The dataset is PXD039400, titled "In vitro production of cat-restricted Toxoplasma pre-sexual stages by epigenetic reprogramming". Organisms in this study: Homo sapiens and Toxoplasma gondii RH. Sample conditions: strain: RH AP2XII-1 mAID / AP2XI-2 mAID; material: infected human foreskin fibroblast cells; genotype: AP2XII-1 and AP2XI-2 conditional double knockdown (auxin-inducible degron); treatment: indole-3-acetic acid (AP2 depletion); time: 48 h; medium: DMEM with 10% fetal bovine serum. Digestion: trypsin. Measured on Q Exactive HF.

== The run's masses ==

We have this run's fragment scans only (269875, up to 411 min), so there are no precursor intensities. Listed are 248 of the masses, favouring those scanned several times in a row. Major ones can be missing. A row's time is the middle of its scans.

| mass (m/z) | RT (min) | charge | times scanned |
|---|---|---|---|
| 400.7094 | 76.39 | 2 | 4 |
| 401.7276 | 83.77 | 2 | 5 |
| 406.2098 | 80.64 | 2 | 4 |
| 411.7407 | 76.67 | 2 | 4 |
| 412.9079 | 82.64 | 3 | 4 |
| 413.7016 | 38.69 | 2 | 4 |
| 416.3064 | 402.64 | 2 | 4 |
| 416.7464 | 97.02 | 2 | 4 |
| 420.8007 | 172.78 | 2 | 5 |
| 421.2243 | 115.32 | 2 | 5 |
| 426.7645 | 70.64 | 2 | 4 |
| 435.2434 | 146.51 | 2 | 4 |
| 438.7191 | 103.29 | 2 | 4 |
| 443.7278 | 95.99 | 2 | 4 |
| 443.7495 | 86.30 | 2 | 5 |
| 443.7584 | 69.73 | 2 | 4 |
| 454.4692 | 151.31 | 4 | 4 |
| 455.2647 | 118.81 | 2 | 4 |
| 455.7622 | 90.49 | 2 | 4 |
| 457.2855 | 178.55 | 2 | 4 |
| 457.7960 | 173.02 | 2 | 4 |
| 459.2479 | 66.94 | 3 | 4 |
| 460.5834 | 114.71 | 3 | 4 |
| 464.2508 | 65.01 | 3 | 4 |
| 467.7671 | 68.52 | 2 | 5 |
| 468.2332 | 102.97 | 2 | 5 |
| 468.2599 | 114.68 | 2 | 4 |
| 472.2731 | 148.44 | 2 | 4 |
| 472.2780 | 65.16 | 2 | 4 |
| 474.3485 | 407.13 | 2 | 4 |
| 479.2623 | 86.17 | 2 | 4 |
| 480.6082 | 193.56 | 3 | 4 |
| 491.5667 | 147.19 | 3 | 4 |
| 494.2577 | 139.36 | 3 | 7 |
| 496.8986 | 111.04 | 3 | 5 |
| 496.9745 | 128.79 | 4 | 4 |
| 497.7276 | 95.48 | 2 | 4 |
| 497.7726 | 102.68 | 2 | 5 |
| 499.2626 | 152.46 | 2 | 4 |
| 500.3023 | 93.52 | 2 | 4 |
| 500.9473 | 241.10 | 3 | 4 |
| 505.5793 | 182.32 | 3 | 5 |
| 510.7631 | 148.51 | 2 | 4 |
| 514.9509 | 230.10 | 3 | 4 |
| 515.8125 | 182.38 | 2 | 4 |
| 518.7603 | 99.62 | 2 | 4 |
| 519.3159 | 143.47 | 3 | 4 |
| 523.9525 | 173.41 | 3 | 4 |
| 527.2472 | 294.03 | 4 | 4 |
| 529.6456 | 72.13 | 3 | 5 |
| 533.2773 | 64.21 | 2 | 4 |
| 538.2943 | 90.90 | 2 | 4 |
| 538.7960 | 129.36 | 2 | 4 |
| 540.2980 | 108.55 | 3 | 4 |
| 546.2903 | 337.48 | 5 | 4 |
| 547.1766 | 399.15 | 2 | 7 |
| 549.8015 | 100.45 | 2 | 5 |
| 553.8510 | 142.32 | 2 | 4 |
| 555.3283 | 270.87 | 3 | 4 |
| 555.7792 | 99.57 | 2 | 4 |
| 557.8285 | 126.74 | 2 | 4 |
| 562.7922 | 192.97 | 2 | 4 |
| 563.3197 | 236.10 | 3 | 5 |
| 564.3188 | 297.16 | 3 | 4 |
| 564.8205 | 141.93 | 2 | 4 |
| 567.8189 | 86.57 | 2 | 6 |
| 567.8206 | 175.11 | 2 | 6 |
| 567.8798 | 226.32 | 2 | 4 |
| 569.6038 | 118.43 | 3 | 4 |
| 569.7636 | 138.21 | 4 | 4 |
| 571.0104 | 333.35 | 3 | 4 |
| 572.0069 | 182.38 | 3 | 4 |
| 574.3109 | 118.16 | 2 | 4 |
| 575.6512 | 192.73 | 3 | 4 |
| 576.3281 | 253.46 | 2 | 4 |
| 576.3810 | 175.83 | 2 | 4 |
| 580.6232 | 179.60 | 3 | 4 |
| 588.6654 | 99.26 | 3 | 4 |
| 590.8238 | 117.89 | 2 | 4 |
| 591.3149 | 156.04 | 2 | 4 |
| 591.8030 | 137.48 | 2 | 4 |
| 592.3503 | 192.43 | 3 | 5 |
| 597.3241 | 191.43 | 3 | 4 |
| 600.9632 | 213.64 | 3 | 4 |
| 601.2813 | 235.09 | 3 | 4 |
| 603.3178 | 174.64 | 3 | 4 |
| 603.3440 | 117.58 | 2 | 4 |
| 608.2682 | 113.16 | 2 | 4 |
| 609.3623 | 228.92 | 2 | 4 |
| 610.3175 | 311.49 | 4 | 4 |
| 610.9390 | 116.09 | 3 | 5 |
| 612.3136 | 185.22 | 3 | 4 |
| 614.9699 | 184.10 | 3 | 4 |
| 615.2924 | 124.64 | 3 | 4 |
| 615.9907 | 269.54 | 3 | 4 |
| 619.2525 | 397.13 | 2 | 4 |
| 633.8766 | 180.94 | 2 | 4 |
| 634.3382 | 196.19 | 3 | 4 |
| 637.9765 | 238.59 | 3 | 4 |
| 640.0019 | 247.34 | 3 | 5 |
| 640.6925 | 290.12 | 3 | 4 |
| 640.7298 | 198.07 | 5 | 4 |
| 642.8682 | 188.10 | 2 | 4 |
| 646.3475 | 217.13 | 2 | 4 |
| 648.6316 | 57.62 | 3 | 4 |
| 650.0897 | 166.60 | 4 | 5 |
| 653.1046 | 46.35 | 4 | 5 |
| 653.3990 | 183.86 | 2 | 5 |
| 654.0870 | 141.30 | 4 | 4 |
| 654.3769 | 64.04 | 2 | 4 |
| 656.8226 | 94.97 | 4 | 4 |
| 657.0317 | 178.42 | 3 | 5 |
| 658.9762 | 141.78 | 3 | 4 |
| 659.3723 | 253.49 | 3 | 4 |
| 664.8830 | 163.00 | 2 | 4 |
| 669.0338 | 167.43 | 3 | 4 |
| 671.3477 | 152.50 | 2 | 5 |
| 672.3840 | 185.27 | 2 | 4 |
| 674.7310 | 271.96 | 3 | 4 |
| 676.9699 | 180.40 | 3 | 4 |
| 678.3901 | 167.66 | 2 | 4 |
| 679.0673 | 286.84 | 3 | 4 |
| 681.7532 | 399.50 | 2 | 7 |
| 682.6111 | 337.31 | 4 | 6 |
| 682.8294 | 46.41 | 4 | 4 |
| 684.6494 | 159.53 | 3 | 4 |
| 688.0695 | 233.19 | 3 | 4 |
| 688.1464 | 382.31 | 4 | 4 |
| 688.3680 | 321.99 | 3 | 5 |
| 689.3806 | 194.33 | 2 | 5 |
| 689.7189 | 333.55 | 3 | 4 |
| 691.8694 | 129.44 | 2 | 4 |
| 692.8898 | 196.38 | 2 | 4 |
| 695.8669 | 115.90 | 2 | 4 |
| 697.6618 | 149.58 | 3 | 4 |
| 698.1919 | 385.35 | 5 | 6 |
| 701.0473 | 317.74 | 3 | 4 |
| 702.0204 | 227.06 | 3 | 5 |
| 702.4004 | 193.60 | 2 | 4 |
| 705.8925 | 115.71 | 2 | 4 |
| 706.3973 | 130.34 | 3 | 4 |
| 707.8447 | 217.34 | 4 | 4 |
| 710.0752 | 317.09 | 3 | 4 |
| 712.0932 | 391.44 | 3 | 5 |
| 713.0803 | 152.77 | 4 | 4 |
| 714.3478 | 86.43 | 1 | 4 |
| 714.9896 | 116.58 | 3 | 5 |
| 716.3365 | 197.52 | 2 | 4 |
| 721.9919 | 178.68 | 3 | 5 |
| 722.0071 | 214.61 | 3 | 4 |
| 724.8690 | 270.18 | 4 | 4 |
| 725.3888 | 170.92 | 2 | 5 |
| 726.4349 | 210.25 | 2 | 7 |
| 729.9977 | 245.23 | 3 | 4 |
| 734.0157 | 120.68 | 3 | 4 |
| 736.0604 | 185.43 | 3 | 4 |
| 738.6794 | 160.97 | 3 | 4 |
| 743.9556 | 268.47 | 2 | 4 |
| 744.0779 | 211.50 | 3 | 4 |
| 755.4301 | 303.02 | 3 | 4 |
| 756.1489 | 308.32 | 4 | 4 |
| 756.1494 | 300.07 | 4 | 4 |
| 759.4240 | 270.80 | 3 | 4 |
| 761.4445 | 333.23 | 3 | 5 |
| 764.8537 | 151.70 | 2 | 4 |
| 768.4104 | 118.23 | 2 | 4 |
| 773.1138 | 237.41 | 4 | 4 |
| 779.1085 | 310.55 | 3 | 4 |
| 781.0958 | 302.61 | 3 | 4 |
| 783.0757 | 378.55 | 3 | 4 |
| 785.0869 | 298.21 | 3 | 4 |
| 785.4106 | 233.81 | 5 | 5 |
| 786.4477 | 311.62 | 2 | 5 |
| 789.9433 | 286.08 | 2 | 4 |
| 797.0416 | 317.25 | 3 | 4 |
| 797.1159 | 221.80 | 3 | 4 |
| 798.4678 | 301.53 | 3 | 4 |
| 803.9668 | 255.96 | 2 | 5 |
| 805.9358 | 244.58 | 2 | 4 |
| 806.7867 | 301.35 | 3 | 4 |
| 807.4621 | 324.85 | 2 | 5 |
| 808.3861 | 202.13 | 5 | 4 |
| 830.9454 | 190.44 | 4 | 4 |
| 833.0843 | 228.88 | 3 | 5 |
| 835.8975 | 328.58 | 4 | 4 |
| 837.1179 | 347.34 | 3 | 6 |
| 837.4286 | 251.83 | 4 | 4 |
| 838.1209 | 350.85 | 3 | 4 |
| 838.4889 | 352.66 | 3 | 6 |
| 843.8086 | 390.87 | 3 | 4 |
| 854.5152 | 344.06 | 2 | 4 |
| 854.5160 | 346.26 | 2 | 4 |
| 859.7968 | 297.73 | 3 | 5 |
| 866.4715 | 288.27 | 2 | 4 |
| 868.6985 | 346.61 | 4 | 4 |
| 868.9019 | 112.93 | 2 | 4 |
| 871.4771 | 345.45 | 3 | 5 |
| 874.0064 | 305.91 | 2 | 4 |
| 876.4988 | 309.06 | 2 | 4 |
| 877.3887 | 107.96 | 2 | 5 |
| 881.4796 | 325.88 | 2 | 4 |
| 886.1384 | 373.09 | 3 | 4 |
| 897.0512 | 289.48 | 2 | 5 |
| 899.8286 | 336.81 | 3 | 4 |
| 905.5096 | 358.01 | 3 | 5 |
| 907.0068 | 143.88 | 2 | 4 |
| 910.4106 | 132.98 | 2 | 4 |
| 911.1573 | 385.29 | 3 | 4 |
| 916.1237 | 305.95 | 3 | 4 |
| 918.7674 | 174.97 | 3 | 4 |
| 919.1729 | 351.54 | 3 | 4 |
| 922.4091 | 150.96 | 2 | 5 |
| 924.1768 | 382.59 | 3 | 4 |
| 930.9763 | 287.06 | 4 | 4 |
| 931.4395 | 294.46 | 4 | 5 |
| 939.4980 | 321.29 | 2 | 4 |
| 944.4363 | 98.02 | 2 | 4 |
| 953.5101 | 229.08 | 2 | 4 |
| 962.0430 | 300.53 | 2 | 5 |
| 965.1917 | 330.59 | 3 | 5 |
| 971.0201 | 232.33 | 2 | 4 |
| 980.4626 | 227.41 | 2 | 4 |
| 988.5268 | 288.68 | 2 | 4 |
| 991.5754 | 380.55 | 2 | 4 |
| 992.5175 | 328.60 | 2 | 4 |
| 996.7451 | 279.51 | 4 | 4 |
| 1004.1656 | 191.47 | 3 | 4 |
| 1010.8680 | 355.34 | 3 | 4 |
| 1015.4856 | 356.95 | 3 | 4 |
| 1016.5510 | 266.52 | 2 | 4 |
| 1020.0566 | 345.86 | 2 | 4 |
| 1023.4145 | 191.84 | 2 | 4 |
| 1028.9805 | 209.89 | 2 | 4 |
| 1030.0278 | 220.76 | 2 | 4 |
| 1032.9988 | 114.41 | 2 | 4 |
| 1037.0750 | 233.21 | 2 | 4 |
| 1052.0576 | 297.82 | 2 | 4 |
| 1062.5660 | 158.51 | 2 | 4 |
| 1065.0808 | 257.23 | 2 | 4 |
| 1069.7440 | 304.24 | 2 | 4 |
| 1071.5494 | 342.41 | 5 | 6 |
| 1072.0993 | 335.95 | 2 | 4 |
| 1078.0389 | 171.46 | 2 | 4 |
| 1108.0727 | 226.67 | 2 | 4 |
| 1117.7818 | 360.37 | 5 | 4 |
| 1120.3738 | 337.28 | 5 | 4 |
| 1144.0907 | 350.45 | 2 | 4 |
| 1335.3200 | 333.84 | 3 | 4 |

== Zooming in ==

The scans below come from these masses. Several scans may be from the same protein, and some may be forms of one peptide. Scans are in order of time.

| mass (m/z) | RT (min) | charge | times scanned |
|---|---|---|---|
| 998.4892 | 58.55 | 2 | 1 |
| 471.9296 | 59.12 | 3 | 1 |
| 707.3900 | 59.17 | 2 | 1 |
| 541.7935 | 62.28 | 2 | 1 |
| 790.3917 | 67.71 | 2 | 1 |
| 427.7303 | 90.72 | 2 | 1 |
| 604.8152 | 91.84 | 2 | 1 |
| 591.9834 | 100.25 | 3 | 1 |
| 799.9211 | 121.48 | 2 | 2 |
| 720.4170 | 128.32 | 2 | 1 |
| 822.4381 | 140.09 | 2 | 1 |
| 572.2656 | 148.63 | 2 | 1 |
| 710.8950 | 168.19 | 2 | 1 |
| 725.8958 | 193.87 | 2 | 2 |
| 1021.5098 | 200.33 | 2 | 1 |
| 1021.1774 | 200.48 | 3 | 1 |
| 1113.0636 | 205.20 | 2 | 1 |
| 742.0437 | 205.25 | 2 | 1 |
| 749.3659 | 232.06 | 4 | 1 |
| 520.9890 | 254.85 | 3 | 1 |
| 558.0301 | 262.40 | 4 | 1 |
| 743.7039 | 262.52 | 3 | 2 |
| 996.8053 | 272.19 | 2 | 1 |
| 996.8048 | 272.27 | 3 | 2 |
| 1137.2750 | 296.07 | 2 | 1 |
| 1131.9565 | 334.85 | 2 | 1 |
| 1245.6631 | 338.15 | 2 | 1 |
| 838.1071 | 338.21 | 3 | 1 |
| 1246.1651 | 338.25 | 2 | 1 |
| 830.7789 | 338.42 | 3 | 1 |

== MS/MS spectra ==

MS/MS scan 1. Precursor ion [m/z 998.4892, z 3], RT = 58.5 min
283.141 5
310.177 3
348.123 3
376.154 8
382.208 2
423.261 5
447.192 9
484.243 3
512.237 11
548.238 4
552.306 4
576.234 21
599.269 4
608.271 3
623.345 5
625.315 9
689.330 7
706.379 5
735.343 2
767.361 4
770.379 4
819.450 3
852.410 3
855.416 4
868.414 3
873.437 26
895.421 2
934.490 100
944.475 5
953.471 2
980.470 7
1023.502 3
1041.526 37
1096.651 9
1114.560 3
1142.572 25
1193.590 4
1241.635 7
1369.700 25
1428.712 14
Identified fragments: -
Proposed sequence: no confident match
Seems to contain ions of: QDPGQVGAVTPAPSGLEDQK/2 at m/z 997.50, with y(8) (873.437), y(9) (944.475), b(10) (953.471), y(10) (1041.526), y(11) (1142.572), y(12) (1241.635), y(14) (1369.700)

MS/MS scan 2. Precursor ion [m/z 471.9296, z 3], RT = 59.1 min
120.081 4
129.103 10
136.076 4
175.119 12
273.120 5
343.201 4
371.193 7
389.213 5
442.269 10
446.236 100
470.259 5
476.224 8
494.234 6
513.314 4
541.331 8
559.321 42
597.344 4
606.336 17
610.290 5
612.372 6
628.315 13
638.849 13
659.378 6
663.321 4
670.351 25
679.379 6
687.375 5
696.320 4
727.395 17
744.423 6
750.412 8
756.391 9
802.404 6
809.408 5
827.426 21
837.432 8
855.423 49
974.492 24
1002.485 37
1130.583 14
Identified fragments: y(1) +R (175.119), y(3) +VD (389.213), y(4) +G (446.236), y(5) +L (559.321), y(6) +Q (687.375), y(7) +D (802.404), b(3) +VKD (343.201), b(4) +V (442.269), b(5) +V (541.331), b(6) +A (612.372), b(7) +D (727.395), y(2)-NH3 (273.120), y(6)-NH3 (670.351), y(8)-H2O (855.423), b(8)-H2O (837.432)
Proposed sequence: VKDVVADQLGVDR
Reliability: 0.99
Could also be: none
Protein: Acyl carrier protein (BN1205_049030, A0A0F7UYG5, Toxoplasma gondii)

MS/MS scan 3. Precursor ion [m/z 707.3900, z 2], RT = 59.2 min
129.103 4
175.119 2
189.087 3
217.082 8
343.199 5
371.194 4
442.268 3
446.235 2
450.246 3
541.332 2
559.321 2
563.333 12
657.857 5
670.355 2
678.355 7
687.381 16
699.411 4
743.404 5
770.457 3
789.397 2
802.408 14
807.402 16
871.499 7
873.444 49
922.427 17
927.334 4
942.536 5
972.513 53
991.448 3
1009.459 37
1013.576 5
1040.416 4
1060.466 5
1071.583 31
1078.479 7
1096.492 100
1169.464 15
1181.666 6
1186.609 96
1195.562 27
Same neutral mass as scan 2, in a different charge state and at about the same time. Shared peaks include that scan's b(3), b(4), b(5), y(1), y(4), y(5), y(6) and y(7).
Identified fragments: y(1) +R (175.119), y(4) +GVD (446.235), y(5) +L (559.321), y(6) +Q (687.381), y(7) +D (802.408), y(8) +A (873.444), y(9) +V (972.513), y(10) +V (1071.583), y(11) +D (1186.609), y(12)++ +K (657.857), b(3) +VKD (343.199), b(4) +V (442.268), b(5) +V (541.332), y(6)-NH3 (670.355)
Proposed sequence: VKDVVADQLGVDR
Reliability: 0.99
Could also be: none
Protein: Acyl carrier protein (BN1205_049030, A0A0F7UYG5, Toxoplasma gondii)

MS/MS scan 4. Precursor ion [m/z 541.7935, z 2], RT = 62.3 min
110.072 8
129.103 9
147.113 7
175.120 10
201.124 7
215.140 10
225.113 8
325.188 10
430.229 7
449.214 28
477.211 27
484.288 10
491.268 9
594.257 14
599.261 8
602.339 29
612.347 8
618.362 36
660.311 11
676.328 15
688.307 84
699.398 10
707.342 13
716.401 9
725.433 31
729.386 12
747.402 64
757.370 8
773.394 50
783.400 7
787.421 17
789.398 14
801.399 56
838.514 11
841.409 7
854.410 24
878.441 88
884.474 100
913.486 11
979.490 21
Identified fragments: y(1) +R (175.120), y(4) +QWI (602.339), y(6) +AN (787.421), y(7) +P (884.474), y(8)++ +P (491.268)
Proposed sequence: TPPANQWIR
Reliability: 0.99
Could also be: none
Protein: SPX domain-containing protein (BN1205_105540, B6KW32, Toxoplasma gondii)

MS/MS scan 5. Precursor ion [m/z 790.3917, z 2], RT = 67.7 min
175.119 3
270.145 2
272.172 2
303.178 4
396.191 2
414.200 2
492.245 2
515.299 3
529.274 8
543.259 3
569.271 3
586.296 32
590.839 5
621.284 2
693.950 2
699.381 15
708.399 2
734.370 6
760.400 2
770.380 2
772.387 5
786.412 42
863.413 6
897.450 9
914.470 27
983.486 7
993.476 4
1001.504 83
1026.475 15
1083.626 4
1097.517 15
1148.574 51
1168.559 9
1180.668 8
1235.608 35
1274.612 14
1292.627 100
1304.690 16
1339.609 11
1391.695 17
Identified fragments: y(1) +R (175.119), y(3) +GA (303.178), y(5) +PE (529.274), y(6) +G (586.296), y(7) +L (699.381), y(8) +S (786.412), y(9) +Q (914.470), y(10) +S (1001.504), y(12) +SF (1235.608), y(13) +G (1292.627), y(14) +V (1391.695), y(6)-NH3 (569.271), y(9)-NH3 (897.450), y(10)-H2O (983.486), y(10)-H2O++ (492.245), y(13)-H2O (1274.612), b(3)-H2O (270.145), b(5)-H2O (414.200)
Proposed sequence: STVGSFSQSLGPEGAR
Reliability: 0.99
Could also be: none
Protein: SPX domain-containing protein (BN1205_105540, B6KW32, Toxoplasma gondii)

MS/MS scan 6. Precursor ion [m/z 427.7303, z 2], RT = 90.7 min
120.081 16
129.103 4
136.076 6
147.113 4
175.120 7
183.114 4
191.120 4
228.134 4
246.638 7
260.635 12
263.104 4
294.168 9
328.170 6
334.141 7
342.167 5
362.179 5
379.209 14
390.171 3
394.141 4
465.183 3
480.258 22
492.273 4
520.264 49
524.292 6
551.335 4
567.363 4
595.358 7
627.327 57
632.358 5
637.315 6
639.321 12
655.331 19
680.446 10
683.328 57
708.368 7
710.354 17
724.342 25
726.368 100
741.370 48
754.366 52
Identified fragments: y(1) +R (175.120), y(3) +GF (379.209), y(4) +T (480.258), y(5) +F (627.327), y(6) +N (741.370), b(2) +LN (228.134), y(6)-NH3 (724.342), imm F (120.081)
Proposed sequence: LNFTGFR
Reliability: 0.99
Could also be: none
Protein: SPX domain-containing protein (BN1205_105540, B6KW32, Toxoplasma gondii)

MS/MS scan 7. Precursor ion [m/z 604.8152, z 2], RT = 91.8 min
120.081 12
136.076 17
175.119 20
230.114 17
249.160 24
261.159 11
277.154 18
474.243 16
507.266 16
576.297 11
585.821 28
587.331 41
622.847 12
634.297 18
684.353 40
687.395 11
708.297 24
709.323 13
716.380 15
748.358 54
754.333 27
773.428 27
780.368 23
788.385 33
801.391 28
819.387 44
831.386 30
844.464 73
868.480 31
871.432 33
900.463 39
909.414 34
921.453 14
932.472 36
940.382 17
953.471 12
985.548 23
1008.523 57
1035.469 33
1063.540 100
Identified fragments: y(6) (748.358), y(7) +A (819.387), y(8) +I (932.472), b(2) +YL (277.154), y(6)-CH4SO (684.353), y(7)-H2O (801.391), y(8)-CH4SO (868.480), a(2) (249.160), imm Y (136.076)
Proposed sequence: YLIAPDELM(+15.99)K
Reliability: 0.90
Could also be: none
Protein: SPX domain-containing protein (BN1205_105540, B6KW32, Toxoplasma gondii)

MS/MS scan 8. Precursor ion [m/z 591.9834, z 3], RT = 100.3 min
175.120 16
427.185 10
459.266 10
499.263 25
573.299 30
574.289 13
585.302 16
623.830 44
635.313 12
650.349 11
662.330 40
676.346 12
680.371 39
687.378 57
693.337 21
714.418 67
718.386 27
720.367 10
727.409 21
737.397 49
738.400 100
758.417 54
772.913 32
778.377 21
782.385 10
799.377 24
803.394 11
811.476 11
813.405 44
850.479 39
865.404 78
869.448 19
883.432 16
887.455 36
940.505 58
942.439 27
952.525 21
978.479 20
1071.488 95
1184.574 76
Identified fragments: y(1) +R (175.120), y(5) (585.302), y(10)++ (573.299), y(11)++ +T (623.830), y(12)++ +L (680.371), y(14)++ +NA (772.913), b(9)-NH3 (869.448)
Proposed sequence: QTNALTGSIFRPPESR
Reliability: 0.90
Could also be: none
Protein: SPX domain-containing protein (BN1205_105540, B6KW32, Toxoplasma gondii)
Another precursor seems to contribute: MQTDILEEHEQLMR/3 at m/z 591.62, with y(5) (676.346), y(6) (813.405), y(8) (1071.488), y(9) (1184.574)

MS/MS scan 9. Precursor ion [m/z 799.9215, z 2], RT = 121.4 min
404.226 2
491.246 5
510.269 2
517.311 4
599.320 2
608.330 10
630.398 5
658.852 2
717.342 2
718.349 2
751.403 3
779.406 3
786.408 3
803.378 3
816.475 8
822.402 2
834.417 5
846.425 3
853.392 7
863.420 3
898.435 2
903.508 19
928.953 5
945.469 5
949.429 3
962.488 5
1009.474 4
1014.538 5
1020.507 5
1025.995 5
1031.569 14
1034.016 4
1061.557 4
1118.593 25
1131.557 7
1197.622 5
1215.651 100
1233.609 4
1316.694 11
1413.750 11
Identified fragments: y(4) (404.226), y(5) +L (517.311), y(6) +L (630.398), y(7) +W (816.475), y(8) +S (903.508), y(9) +Q (1031.569), y(10) +S (1118.593), y(11) +P (1215.651), y(11)++ (608.330), y(12) +T (1316.694), y(12)++ (658.852), y(13) +P (1413.750), y(9)-NH3 (1014.538), y(11)-H2O++ (599.320)
Proposed sequence: GGAPTPSQSWLLTGAR
Reliability: 0.99
Could also be: none
Protein: SPX domain-containing protein (BN1205_105540, B6KW32, Toxoplasma gondii)

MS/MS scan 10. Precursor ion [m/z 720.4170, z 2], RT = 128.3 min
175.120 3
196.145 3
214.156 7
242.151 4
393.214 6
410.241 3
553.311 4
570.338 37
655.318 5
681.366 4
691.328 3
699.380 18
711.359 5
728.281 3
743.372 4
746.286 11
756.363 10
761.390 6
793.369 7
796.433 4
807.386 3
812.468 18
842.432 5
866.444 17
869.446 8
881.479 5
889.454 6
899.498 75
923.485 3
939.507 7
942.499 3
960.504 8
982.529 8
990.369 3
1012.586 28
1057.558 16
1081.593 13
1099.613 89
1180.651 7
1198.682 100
Identified fragments: y(1) +R (175.120), y(6) (570.338), y(7) +E (699.380), y(8) +L (812.468), y(9) +S (899.498), y(10) +L (1012.586), y(11) +S (1099.613), y(12) +V (1198.682), b(2) +QI (242.151), y(6)-NH3 (553.311), y(7)-H2O (681.366), y(9)-H2O (881.479), b(4)-H2O (410.241), a(2) (214.156)
Proposed sequence: QIVSLSLEPAGAVR
Reliability: 0.99
Could also be: none
Protein: NUP210 Ig-like domain-containing protein (TGRH88_002520, A0A7J6KH57, Toxoplasma gondii)
Another precursor seems to contribute: LMETQEEDVVLLTAGEHNK/3 at m/z 719.36, with y(6) (655.318), y(7) (756.363), y(8) (869.446), y(9) (982.529)

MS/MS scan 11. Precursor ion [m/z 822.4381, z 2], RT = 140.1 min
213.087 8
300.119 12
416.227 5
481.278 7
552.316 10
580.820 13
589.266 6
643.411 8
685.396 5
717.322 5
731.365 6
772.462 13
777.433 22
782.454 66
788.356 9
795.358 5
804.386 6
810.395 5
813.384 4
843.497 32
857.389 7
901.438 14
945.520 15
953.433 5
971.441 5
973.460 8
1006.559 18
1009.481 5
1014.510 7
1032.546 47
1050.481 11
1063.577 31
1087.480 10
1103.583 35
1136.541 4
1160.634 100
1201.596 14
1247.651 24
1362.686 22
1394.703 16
Identified fragments: y(6) (643.411), y(7) +E (772.462), y(8) +A (843.497), y(9) +Y (1006.559), y(10) +G (1063.577), y(11) +P (1160.634), y(11)++ (580.820), y(12) +S (1247.651), y(13) +D (1362.686), internal PD (213.087), internal PDS (300.119), internal PGYAEA (589.266)
Proposed sequence: LAPDSPGYAEAQALLK
Reliability: 0.99
Could also be: none
Protein: SPX domain-containing protein (BN1205_105540, B6KW32, Toxoplasma gondii)
Another precursor seems to contribute: APQIAAPGAPAQGSFASYPGVIGPSR/3 at m/z 823.10, with y(4) (416.227), b(5) (481.278), b(6) (552.316), y(7) (685.396), y(8) (782.454), b(11) (945.520), y(10) (1032.546), y(11) (1103.583), y(14) (1394.703)

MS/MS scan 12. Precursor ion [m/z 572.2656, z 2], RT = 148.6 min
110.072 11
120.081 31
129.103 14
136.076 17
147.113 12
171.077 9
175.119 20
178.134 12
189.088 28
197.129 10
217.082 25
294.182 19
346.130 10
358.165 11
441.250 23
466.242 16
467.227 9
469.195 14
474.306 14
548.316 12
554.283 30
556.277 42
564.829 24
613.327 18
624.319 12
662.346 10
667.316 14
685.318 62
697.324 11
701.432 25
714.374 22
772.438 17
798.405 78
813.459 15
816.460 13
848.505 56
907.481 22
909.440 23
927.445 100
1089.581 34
Identified fragments: y(1) +K (147.113), y(2) +F (294.182), y(3) +F (441.250), y(4) +D (556.277), y(5) +E (685.318), y(6) +L (798.405), y(7) +E (927.445), b(2) +SE (217.082), y(1)-H2O (129.103), y(5)-H2O (667.316), y(7)-H2O (909.440), a(2) (189.088), imm F (120.081)
Proposed sequence: SEELEDFFK
Reliability: 0.99
Could also be: none
Protein: NUP210 Ig-like domain-containing protein (TGRH88_002520, A0A7J6KH57, Toxoplasma gondii)

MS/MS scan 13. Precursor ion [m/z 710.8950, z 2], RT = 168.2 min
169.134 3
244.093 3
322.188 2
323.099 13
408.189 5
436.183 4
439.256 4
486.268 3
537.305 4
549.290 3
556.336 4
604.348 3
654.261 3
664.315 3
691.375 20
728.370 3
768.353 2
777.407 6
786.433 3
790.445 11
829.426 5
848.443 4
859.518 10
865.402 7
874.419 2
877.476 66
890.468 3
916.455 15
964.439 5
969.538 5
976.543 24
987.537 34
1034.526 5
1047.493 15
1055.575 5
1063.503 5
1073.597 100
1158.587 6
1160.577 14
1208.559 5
Identified fragments: y(5) (604.348), y(6) +S (691.375), y(7) +V (790.445), y(8) +S (877.476), y(9) +V (976.543), y(10) +P (1073.597), y(10)++ (537.305)
Proposed sequence: FSLPVSVSLQTSR
Reliability: 0.99
Could also be: none
Protein: NUP210 Ig-like domain-containing protein (TGRH88_002520, A0A7J6KH57, Toxoplasma gondii)
Another precursor seems to contribute: MMLMSTATAFYR/2 at m/z 711.83, with y(6) (728.370), y(7) (829.426), y(8) (916.455), y(9) (1047.493), y(10) (1160.577)

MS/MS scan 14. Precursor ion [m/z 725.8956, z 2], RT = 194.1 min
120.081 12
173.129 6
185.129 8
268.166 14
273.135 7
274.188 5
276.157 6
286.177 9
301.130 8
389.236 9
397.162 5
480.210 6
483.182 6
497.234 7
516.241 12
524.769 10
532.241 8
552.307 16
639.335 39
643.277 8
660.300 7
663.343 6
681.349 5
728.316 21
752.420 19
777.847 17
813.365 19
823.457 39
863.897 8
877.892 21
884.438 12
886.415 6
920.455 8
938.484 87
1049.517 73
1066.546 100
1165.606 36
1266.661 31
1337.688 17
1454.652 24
Identified fragments: y(2) +EK (276.157), y(3) +I (389.236), y(4) +Y (552.307), y(5) +S (639.335), y(6) +L (752.420), y(7) +A (823.457), y(8) +D (938.484), y(9) +Q (1066.546), y(10) +V (1165.606), y(11) +T (1266.661), y(12) +A (1337.688), b(2) +IA (185.129), b(3) +T (286.177), y(9)-NH3 (1049.517), y(9)-H2O++ (524.769), b(3)-H2O (268.166)
Proposed sequence: IATVQDALSYIEK
Reliability: 0.99
Could also be: none
Protein: Acyl carrier protein (BN1205_049030, A0A0F7UYG5, Toxoplasma gondii)

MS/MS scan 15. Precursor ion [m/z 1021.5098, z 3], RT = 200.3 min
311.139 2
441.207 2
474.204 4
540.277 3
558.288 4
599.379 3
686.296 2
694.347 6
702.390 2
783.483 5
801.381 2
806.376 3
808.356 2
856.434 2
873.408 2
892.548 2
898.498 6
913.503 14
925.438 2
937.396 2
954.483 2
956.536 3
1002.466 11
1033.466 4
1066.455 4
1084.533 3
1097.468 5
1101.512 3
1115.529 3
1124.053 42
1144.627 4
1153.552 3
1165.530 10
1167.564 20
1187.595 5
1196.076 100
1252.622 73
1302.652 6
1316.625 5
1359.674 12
Identified fragments: y(6) (783.483), y(7) +D (898.498), y(10) +SSD (1187.595), y(12)++ +EA (694.347), y(21)++ (1124.053), y(22)++ +S (1167.564), y(23)++ +G (1196.076), y(24)++ +I (1252.622), b(6) (558.288), y(21)-NH3++ (1115.529), b(5)-H2O (441.207), b(6)-H2O (540.277)
Proposed sequence: SVSANVIGSPSSALFAADEASSDDRPLLER with an M+1 precursor
Reliability: 0.90
Could also be: none
Protein: Acyl carrier protein (BN1205_049030, A0A0F7UYG5, Toxoplasma gondii)

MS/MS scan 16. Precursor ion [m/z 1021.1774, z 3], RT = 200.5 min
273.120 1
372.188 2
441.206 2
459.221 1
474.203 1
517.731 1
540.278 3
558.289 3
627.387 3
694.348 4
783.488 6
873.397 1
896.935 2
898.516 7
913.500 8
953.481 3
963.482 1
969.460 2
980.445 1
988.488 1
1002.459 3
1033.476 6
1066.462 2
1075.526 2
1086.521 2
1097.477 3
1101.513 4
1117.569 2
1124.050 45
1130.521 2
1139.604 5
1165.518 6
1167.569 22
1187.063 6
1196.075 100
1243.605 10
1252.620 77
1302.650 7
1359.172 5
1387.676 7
Identified fragments: y(5) (627.387), y(6) +R (783.488), y(7) +D (898.516), y(12) (1387.676), y(12)++ (694.348), y(18)++ (988.488), y(20)++ +SS (1075.526), y(21)++ +P (1124.050), y(22)++ +S (1167.569), y(23)++ +G (1196.075), y(24)++ +I (1252.620), y(26)++ +NV (1359.172), b(5) (459.221), b(6) +V (558.289), y(23)-H2O++ (1187.063), y(24)-H2O++ (1243.605), b(5)-H2O (441.206), b(6)-H2O (540.278), internal SAN (273.120), internal VSAN (372.188)
Proposed sequence: SVSANVIGSPSSALFAADEASSDDRPLLER
Reliability: 0.90
Could also be: none
Protein: Acyl carrier protein (BN1205_049030, A0A0F7UYG5, Toxoplasma gondii)

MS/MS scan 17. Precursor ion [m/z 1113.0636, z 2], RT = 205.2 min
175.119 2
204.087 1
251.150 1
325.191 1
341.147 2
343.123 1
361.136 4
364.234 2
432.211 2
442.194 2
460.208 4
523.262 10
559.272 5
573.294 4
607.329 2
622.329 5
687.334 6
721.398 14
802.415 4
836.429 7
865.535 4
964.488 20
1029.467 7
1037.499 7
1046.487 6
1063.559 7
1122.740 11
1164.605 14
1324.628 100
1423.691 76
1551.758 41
Identified fragments: y(1) +R (175.119), y(4) +SNF (523.262), y(5) +V (622.329), y(6) +V (721.398), y(7) +D (836.429), y(8) +Q (964.488), y(9) +V (1063.559), y(10) +T (1164.605), y(11) +C(+57.02) (1324.628), y(12) +V (1423.691), y(13) +Q (1551.758), b(6) (573.294), internal TGSD (361.136)
Proposed sequence: VITGSDVQVC(+57.02)TVQDVVSNFR with an M+2 precursor
Reliability: 0.99
Could also be: none
Protein: SPX domain-containing protein (BN1205_105540, B6KW32, Toxoplasma gondii)

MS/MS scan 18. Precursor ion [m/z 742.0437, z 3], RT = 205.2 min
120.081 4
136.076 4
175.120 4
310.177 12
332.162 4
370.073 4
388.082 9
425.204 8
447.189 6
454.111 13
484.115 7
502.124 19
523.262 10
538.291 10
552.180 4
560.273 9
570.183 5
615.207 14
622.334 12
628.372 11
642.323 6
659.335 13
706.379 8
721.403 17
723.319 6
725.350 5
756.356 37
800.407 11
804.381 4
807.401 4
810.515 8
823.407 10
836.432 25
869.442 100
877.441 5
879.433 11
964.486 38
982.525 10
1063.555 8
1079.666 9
Identified fragments: y(1) +R (175.120), y(4) +SNF (523.262), y(5) +V (622.334), y(6) +V (721.403), y(7) +D (836.432), y(8) +Q (964.486), y(9) +V (1063.555), b(8) (800.407), imm F (120.081)
Proposed sequence: VITGSDVQVC(+57.02)TVQDVVSNFR with an M+1 precursor
Reliability: 0.90
Could also be: none
Protein: SPX domain-containing protein (BN1205_105540, B6KW32, Toxoplasma gondii)

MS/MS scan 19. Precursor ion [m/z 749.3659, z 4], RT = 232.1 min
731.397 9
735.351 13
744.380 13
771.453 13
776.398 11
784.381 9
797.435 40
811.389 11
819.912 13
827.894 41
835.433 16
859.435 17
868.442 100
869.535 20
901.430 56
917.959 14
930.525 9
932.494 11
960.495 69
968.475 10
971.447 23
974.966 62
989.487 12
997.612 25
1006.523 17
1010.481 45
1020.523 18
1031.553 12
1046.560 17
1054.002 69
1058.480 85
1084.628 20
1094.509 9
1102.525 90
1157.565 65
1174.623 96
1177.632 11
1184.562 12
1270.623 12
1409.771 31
Identified fragments: y(14)++ (784.381), y(15)++ +S (827.894), y(16)++ +F (901.430), y(17)++ +F (974.966), y(18)++ +A (1010.481), y(19)++ +S (1054.002), y(20)++ +P (1102.525), y(20)+++ (735.351)
Proposed sequence: GEETLLFPSAFFSSSSERPLPGHESER with an M+1 precursor
Reliability: 0.90
Could also be: none
Protein: NUP210 Ig-like domain-containing protein (TGRH88_002520, A0A7J6KH57, Toxoplasma gondii)

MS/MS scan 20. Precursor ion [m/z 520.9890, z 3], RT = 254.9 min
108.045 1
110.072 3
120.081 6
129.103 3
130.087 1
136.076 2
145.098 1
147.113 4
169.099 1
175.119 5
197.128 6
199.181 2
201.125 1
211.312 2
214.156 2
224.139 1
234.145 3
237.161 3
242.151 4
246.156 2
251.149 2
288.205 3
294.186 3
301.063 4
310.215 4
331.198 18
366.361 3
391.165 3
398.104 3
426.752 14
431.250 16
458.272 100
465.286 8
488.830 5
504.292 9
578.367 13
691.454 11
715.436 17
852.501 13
Identified fragments: y(1) +K (147.113), y(2) +S (234.145), y(3) +P (331.198), y(7) (715.436), y(8) +H (852.501), y(8)++ (426.752), b(2) +QL (242.151), y(1)-H2O (129.103), y(1)-NH3 (130.087), b(2)-H2O (224.139), b(4)-H2O (465.286), b(5)-H2O (578.367), b(6)-H2O (691.454), a(2) (214.156), imm H (110.072)
Proposed sequence: QLLQLLHGLITPSK
Reliability: 0.90
Could also be: none
Protein: SPX domain-containing protein (BN1205_105540, B6KW32, Toxoplasma gondii)

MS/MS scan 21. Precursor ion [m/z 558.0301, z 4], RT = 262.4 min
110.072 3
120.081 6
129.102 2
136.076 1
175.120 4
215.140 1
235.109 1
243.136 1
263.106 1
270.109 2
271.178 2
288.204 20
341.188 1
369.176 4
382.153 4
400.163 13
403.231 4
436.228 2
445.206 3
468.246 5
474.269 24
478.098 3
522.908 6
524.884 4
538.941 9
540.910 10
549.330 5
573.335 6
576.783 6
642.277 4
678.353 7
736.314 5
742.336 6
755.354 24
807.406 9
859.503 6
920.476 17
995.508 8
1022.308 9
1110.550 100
Identified fragments: y(1) +R (175.120), y(2) +L (288.204), y(3) +D (403.231), y(4) +A (474.269), y(5) +V (573.335), b(2) +DF (263.106), b(3) +H (400.163), b(10)++ (576.783), b(13)++ +LED (755.354), y(2)-NH3 (271.178), b(3)-H2O (382.153), a(2) (235.109), imm H (110.072), imm F (120.081)
Proposed sequence: DFHPLVGRDDLEDFVADLR
Reliability: 0.99
Could also be: none
Protein: SPX domain-containing protein (BN1205_105540, B6KW32, Toxoplasma gondii)

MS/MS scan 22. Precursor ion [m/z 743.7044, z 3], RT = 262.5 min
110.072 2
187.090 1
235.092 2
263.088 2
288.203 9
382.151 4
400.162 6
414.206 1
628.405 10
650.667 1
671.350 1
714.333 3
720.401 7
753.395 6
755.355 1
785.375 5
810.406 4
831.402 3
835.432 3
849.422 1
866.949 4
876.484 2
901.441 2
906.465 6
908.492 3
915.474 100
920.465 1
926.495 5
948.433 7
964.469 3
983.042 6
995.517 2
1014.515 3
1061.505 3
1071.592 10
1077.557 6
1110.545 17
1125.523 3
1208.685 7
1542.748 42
The same neutral mass as scan 21, at another charge and at about the same time. Recurring here: scan 21's b(3), b(13)++ and y(2).
Identified fragments: y(2) +LR (288.203), y(6) (720.401), y(7) +D (835.432), y(8) +E (964.469), y(9) +L (1077.557), y(14)++ (810.406), y(15)++ +L (866.949), y(16)++ +P (915.474), b(3) +DFH (400.162), b(13)++ (755.355), y(16)-H2O++ (906.465), b(3)-H2O (382.151), imm H (110.072)
Proposed sequence: DFHPLVGRDDLEDFVADLR
Reliability: 0.90
Could also be: none
Protein: SPX domain-containing protein (BN1205_105540, B6KW32, Toxoplasma gondii)

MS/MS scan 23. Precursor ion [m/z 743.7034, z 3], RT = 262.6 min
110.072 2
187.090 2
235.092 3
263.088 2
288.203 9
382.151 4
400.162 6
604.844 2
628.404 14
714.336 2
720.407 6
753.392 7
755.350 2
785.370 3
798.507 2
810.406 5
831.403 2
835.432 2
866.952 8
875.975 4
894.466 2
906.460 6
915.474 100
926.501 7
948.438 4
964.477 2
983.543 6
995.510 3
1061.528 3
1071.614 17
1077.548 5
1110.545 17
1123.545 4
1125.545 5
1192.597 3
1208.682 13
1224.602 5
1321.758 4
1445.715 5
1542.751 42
The same neutral mass as scan 21, in a different charge state and at about the same time. The peaks in common include scan 21's b(3), b(13)++ and y(2).
Identified fragments: y(2) +LR (288.203), y(6) (720.407), y(7) +D (835.432), y(8) +E (964.477), y(9) +L (1077.548), y(10) +D (1192.597), y(14)++ (810.406), y(15)++ +L (866.952), y(16)++ +P (915.474), b(3) +DFH (400.162), b(13)++ (755.350), y(12)-H2O (1445.715), y(16)-H2O++ (906.460), b(3)-H2O (382.151), imm H (110.072)
Proposed sequence: DFHPLVGRDDLEDFVADLR
Reliability: 0.99
Could also be: none
Protein: SPX domain-containing protein (BN1205_105540, B6KW32, Toxoplasma gondii)
Another precursor seems to contribute: MMITSQDVLHSWAVPTLGLK/3 at m/z 743.06, with b(2) (263.088), y(6) (628.404), y(8) (798.507), y(11) (1208.682), y(12) (1321.758)

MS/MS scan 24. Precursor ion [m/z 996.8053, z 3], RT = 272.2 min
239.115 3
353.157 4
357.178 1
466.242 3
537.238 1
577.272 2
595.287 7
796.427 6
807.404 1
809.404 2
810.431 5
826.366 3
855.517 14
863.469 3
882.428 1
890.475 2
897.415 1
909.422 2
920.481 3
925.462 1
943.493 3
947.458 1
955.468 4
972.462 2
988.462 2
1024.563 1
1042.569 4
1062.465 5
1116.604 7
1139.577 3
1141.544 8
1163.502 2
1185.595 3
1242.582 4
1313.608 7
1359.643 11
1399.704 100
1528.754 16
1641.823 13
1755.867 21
Identified fragments: y(10) (955.468), y(12) +GE (1141.544), y(13) +T (1242.582), y(14) +A (1313.608), y(8)-H2O (809.404)
Proposed sequence: LLDQLMDEMEASAAGVATGEGANATAASHR with an M+1 precursor
Reliability: 0.60
Could also be: none of these (prob. 0.40)
Protein: SPX domain-containing protein (BN1205_105540, B6KW32, Toxoplasma gondii), if the peptide is right

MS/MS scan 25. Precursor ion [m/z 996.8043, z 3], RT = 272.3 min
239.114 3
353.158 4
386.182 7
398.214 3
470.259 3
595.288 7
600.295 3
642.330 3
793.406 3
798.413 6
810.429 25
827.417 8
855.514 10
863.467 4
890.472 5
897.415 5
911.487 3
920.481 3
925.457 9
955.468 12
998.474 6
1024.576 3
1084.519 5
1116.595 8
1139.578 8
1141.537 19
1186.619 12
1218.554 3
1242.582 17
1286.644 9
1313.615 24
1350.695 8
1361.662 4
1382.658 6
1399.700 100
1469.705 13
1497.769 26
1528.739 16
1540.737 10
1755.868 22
Identified fragments: y(6) (642.330), y(8) +NA (827.417), y(10) +GA (955.468), y(11) +E (1084.519), y(12) +G (1141.537), y(13) +T (1242.582), y(14) +A (1313.615), y(16) +GV (1469.705), y(17) +A (1540.737), b(4) (470.259), b(10) (1218.554)
Proposed sequence: LLDQLMDEMEASAAGVATGEGANATAASHR with an M+1 precursor
Reliability: 0.90
Could also be: none
Protein: SPX domain-containing protein (BN1205_105540, B6KW32, Toxoplasma gondii)

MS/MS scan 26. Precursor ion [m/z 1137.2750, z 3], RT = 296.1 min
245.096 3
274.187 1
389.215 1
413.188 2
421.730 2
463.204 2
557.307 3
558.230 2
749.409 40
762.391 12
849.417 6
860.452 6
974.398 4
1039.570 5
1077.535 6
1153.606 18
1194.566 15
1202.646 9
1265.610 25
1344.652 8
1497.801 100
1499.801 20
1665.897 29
Identified fragments: y(7) (762.391), y(8) +S (849.417), y(10) +EV (1077.535), y(14) (1497.801), y(14)++ (749.409), y(16) +PA (1665.897), b(9) (860.452), b(13) (1202.646), b(16) +PSL (1499.801), b(9)-H2O++ (421.730), b(12)-H2O++ (557.307), internal PM(+15.99) (245.096)
Proposed sequence: HPSAPALSVLASAPSLPM(+15.99)PAPPLLEVSPFQSGAR with an M+1 precursor
Reliability: 0.60
Could also be: none of these (prob. 0.40)
Protein: SPX domain-containing protein (BN1205_105540, B6KW32, Toxoplasma gondii), if the peptide is right

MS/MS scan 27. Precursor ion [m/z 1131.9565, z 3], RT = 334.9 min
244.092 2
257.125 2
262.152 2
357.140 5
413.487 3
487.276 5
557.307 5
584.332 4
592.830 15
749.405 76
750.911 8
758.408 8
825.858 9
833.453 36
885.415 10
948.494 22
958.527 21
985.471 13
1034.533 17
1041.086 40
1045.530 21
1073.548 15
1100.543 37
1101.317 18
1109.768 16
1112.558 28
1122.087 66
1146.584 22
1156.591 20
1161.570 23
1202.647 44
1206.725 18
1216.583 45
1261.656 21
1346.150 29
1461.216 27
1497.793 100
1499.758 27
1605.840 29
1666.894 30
Identified fragments: -
Proposed sequence: no peptide assigned

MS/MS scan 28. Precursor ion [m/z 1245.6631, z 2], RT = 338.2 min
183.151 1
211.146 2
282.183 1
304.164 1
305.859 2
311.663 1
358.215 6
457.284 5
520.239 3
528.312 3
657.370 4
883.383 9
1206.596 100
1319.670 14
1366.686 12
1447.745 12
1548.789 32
Identified fragments: y(2) +ER (304.164), y(4) +SE (520.239), y(7) +SFE (883.383), y(10) +PLL (1206.596), y(11) +L (1319.670), y(12) +Q (1447.745), y(13) +T (1548.789), b(3) +LAP (282.183), internal PL-CO (183.151), internal PL (211.146), internal PLF (358.215), internal PLFV (457.284)
Proposed sequence: LAPLFVAETTQLPLLSFESEER
Reliability: 0.90
Could also be: none
Protein: NUP210 Ig-like domain-containing protein (TGRH88_002520, A0A7J6KH57, Toxoplasma gondii)

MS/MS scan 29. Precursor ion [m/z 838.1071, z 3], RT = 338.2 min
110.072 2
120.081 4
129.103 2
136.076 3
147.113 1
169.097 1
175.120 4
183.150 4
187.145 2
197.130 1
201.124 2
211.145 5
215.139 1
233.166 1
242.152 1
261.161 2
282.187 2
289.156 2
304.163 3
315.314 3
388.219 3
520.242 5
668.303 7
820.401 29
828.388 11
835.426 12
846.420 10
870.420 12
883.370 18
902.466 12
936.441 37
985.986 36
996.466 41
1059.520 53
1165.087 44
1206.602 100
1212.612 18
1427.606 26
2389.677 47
Identified fragments: y(1) +R (175.120), y(2) +E (304.163), y(4) +SE (520.242), y(7) +SFE (883.370), y(8) +L (996.466), y(10) +PL (1206.602), y(16)++ (936.441), y(17)++ +V (985.986), y(18)++ +F (1059.520), internal AP (169.097), internal PL-CO (183.150), internal LS (201.124), internal PL (211.145), internal LF-CO (233.166), internal QL (242.152), internal LF (261.161), imm F (120.081)
Proposed sequence: LAPLFVAETTQLPLLSFESEER + a sodium ion in place of a proton (+21.982 Da) (site open)
Reliability: 0.40
Could also be: none of these (prob. 0.60)
Protein: NUP210 Ig-like domain-containing protein (TGRH88_002520, A0A7J6KH57, Toxoplasma gondii), if the peptide is right

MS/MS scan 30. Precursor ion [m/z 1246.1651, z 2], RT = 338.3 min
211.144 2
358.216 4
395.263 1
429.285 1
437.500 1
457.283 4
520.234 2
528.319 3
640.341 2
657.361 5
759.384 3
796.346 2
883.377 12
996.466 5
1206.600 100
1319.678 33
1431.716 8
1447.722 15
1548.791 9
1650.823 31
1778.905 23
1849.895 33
Identified fragments: y(4) (520.234), y(6) +FE (796.346), y(7) +S (883.377), y(8) +L (996.466), y(10) +PL (1206.600), y(11) +L (1319.678), y(12) +Q (1447.722), y(13) +T (1548.791), y(15) +ET (1778.905), y(16) +A (1849.895), b(4) (395.263), internal PL (211.144), internal PLFV (457.283), internal PLFVA (528.319), internal PLFVAE (657.361)
Proposed sequence: LAPLFVAETTQLPLLSFESEER with an M+1 precursor
Reliability: 0.99
Could also be: none
Protein: NUP210 Ig-like domain-containing protein (TGRH88_002520, A0A7J6KH57, Toxoplasma gondii)

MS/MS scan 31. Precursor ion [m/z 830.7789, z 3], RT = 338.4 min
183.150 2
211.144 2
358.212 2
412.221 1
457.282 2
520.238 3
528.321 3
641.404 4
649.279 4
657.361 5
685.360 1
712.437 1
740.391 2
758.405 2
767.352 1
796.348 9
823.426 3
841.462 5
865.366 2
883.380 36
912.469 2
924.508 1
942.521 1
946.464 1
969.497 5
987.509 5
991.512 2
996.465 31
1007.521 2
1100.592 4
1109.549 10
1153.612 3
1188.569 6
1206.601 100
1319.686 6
Same neutral mass as scan 28, in a different charge state and at about the same time. The peaks in common include that scan's y(4), y(7), y(10) and y(11).
Identified fragments: y(4) (520.238), y(5) +E (649.279), y(6) +F (796.348), y(7) +S (883.380), y(8) +L (996.465), y(9) +L (1109.549), y(10) +P (1206.601), y(11) +L (1319.686), b(6) (641.404), b(7) +A (712.437), y(7)-H2O (865.366), internal PL-CO (183.150), internal PL (211.144), internal PLF (358.212), internal PLFV (457.282), internal PLFVA (528.321), internal PLFVAE (657.361)
Proposed sequence: LAPLFVAETTQLPLLSFESEER
Reliability: 0.99
Could also be: none
Protein: NUP210 Ig-like domain-containing protein (TGRH88_002520, A0A7J6KH57, Toxoplasma gondii)

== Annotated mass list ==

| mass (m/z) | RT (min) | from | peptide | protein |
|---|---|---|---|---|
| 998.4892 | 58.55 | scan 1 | not assigned | - |
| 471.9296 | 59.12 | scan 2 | VKDVVADQLGVDR | Acyl carrier protein (A0A0F7UYG5) |
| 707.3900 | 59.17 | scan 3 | VKDVVADQLGVDR | Acyl carrier protein (A0A0F7UYG5) |
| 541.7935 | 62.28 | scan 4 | TPPANQWIR | SPX domain-containing protein (B6KW32) |
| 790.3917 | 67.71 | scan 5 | STVGSFSQSLGPEGAR | SPX domain-containing protein (B6KW32) |
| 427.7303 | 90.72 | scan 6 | LNFTGFR | SPX domain-containing protein (B6KW32) |
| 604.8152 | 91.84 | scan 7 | YLIAPDELM(+15.99)K | SPX domain-containing protein (B6KW32) |
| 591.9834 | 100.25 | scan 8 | QTNALTGSIFRPPESR | SPX domain-containing protein (B6KW32) |
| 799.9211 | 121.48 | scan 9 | GGAPTPSQSWLLTGAR | SPX domain-containing protein (B6KW32) |
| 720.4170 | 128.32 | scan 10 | QIVSLSLEPAGAVR | NUP210 Ig-like domain-containing protein (A0A7J6KH57) |
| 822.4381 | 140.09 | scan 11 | LAPDSPGYAEAQALLK | SPX domain-containing protein (B6KW32) |
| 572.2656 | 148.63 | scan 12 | SEELEDFFK | NUP210 Ig-like domain-containing protein (A0A7J6KH57) |
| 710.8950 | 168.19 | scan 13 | FSLPVSVSLQTSR | NUP210 Ig-like domain-containing protein (A0A7J6KH57) |
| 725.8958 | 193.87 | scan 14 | IATVQDALSYIEK | Acyl carrier protein (A0A0F7UYG5) |
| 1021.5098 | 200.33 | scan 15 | SVSANVIGSPSSALFAADEASSDDRPLLER with an M+1 precursor | Acyl carrier protein (A0A0F7UYG5) |
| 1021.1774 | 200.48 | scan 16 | SVSANVIGSPSSALFAADEASSDDRPLLER | Acyl carrier protein (A0A0F7UYG5) |
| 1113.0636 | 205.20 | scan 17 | VITGSDVQVC(+57.02)TVQDVVSNFR with an M+2 precursor | SPX domain-containing protein (B6KW32) |
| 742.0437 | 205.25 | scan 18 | VITGSDVQVC(+57.02)TVQDVVSNFR with an M+1 precursor | SPX domain-containing protein (B6KW32) |
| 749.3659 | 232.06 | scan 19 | GEETLLFPSAFFSSSSERPLPGHESER with an M+1 precursor | NUP210 Ig-like domain-containing protein (A0A7J6KH57) |
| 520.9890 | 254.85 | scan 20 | QLLQLLHGLITPSK | SPX domain-containing protein (B6KW32) |
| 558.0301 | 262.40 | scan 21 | DFHPLVGRDDLEDFVADLR | SPX domain-containing protein (B6KW32) |
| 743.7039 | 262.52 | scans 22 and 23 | DFHPLVGRDDLEDFVADLR | SPX domain-containing protein (B6KW32) |
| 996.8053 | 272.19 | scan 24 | LLDQLMDEMEASAAGVATGEGANATAASHR with an M+1 precursor (uncertain) | SPX domain-containing protein (B6KW32), if the peptide is right |
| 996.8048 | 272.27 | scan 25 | LLDQLMDEMEASAAGVATGEGANATAASHR with an M+1 precursor | SPX domain-containing protein (B6KW32) |
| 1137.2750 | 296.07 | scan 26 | HPSAPALSVLASAPSLPM(+15.99)PAPPLLEVSPFQSGAR with an M+1 precursor (uncertain) | SPX domain-containing protein (B6KW32), if the peptide is right |
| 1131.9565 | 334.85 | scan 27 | not assigned | - |
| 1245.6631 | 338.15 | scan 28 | LAPLFVAETTQLPLLSFESEER | NUP210 Ig-like domain-containing protein (A0A7J6KH57) |
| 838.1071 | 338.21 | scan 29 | LAPLFVAETTQLPLLSFESEER with a sodium ion in place of a proton (+21.982 Da) (unlocalised) (only a guess) | NUP210 Ig-like domain-containing protein (A0A7J6KH57), if the peptide is right |
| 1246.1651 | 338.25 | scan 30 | LAPLFVAETTQLPLLSFESEER with an M+1 precursor | NUP210 Ig-like domain-containing protein (A0A7J6KH57) |
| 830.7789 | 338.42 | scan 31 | LAPLFVAETTQLPLLSFESEER | NUP210 Ig-like domain-containing protein (A0A7J6KH57) |

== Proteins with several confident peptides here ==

- Scans 2, 3, 14, 15 and 16: 3 peptides of Acyl carrier protein (BN1205_049030, A0A0F7UYG5, Toxoplasma gondii). These scans cover residues 80-122 and 165-177 of its 183 residues.
- Scans 4, 5, 6, 7, 8, 9, 11, 17, 18, 20, 21, 22, 23 and 25: 11 peptides of SPX domain-containing protein (BN1205_105540, B6KW32, Toxoplasma gondii). These scans cover residues 31-66, 112-127, 258-264, 344-359, 401-410, 578-621, 712-720, 762-780 and 999-1014 of its 1308 residues. Scans 24 and 26 may belong here too.
- Scans 10, 12, 13, 19, 28, 30 and 31: 5 peptides of NUP210 Ig-like domain-containing protein (TGRH88_002520, A0A7J6KH57, Toxoplasma gondii). These scans cover residues 3282-3303, 3400-3412, 3523-3531, 3674-3687 and 3694-3720 of its 3869 residues. Scan 29 may belong here too.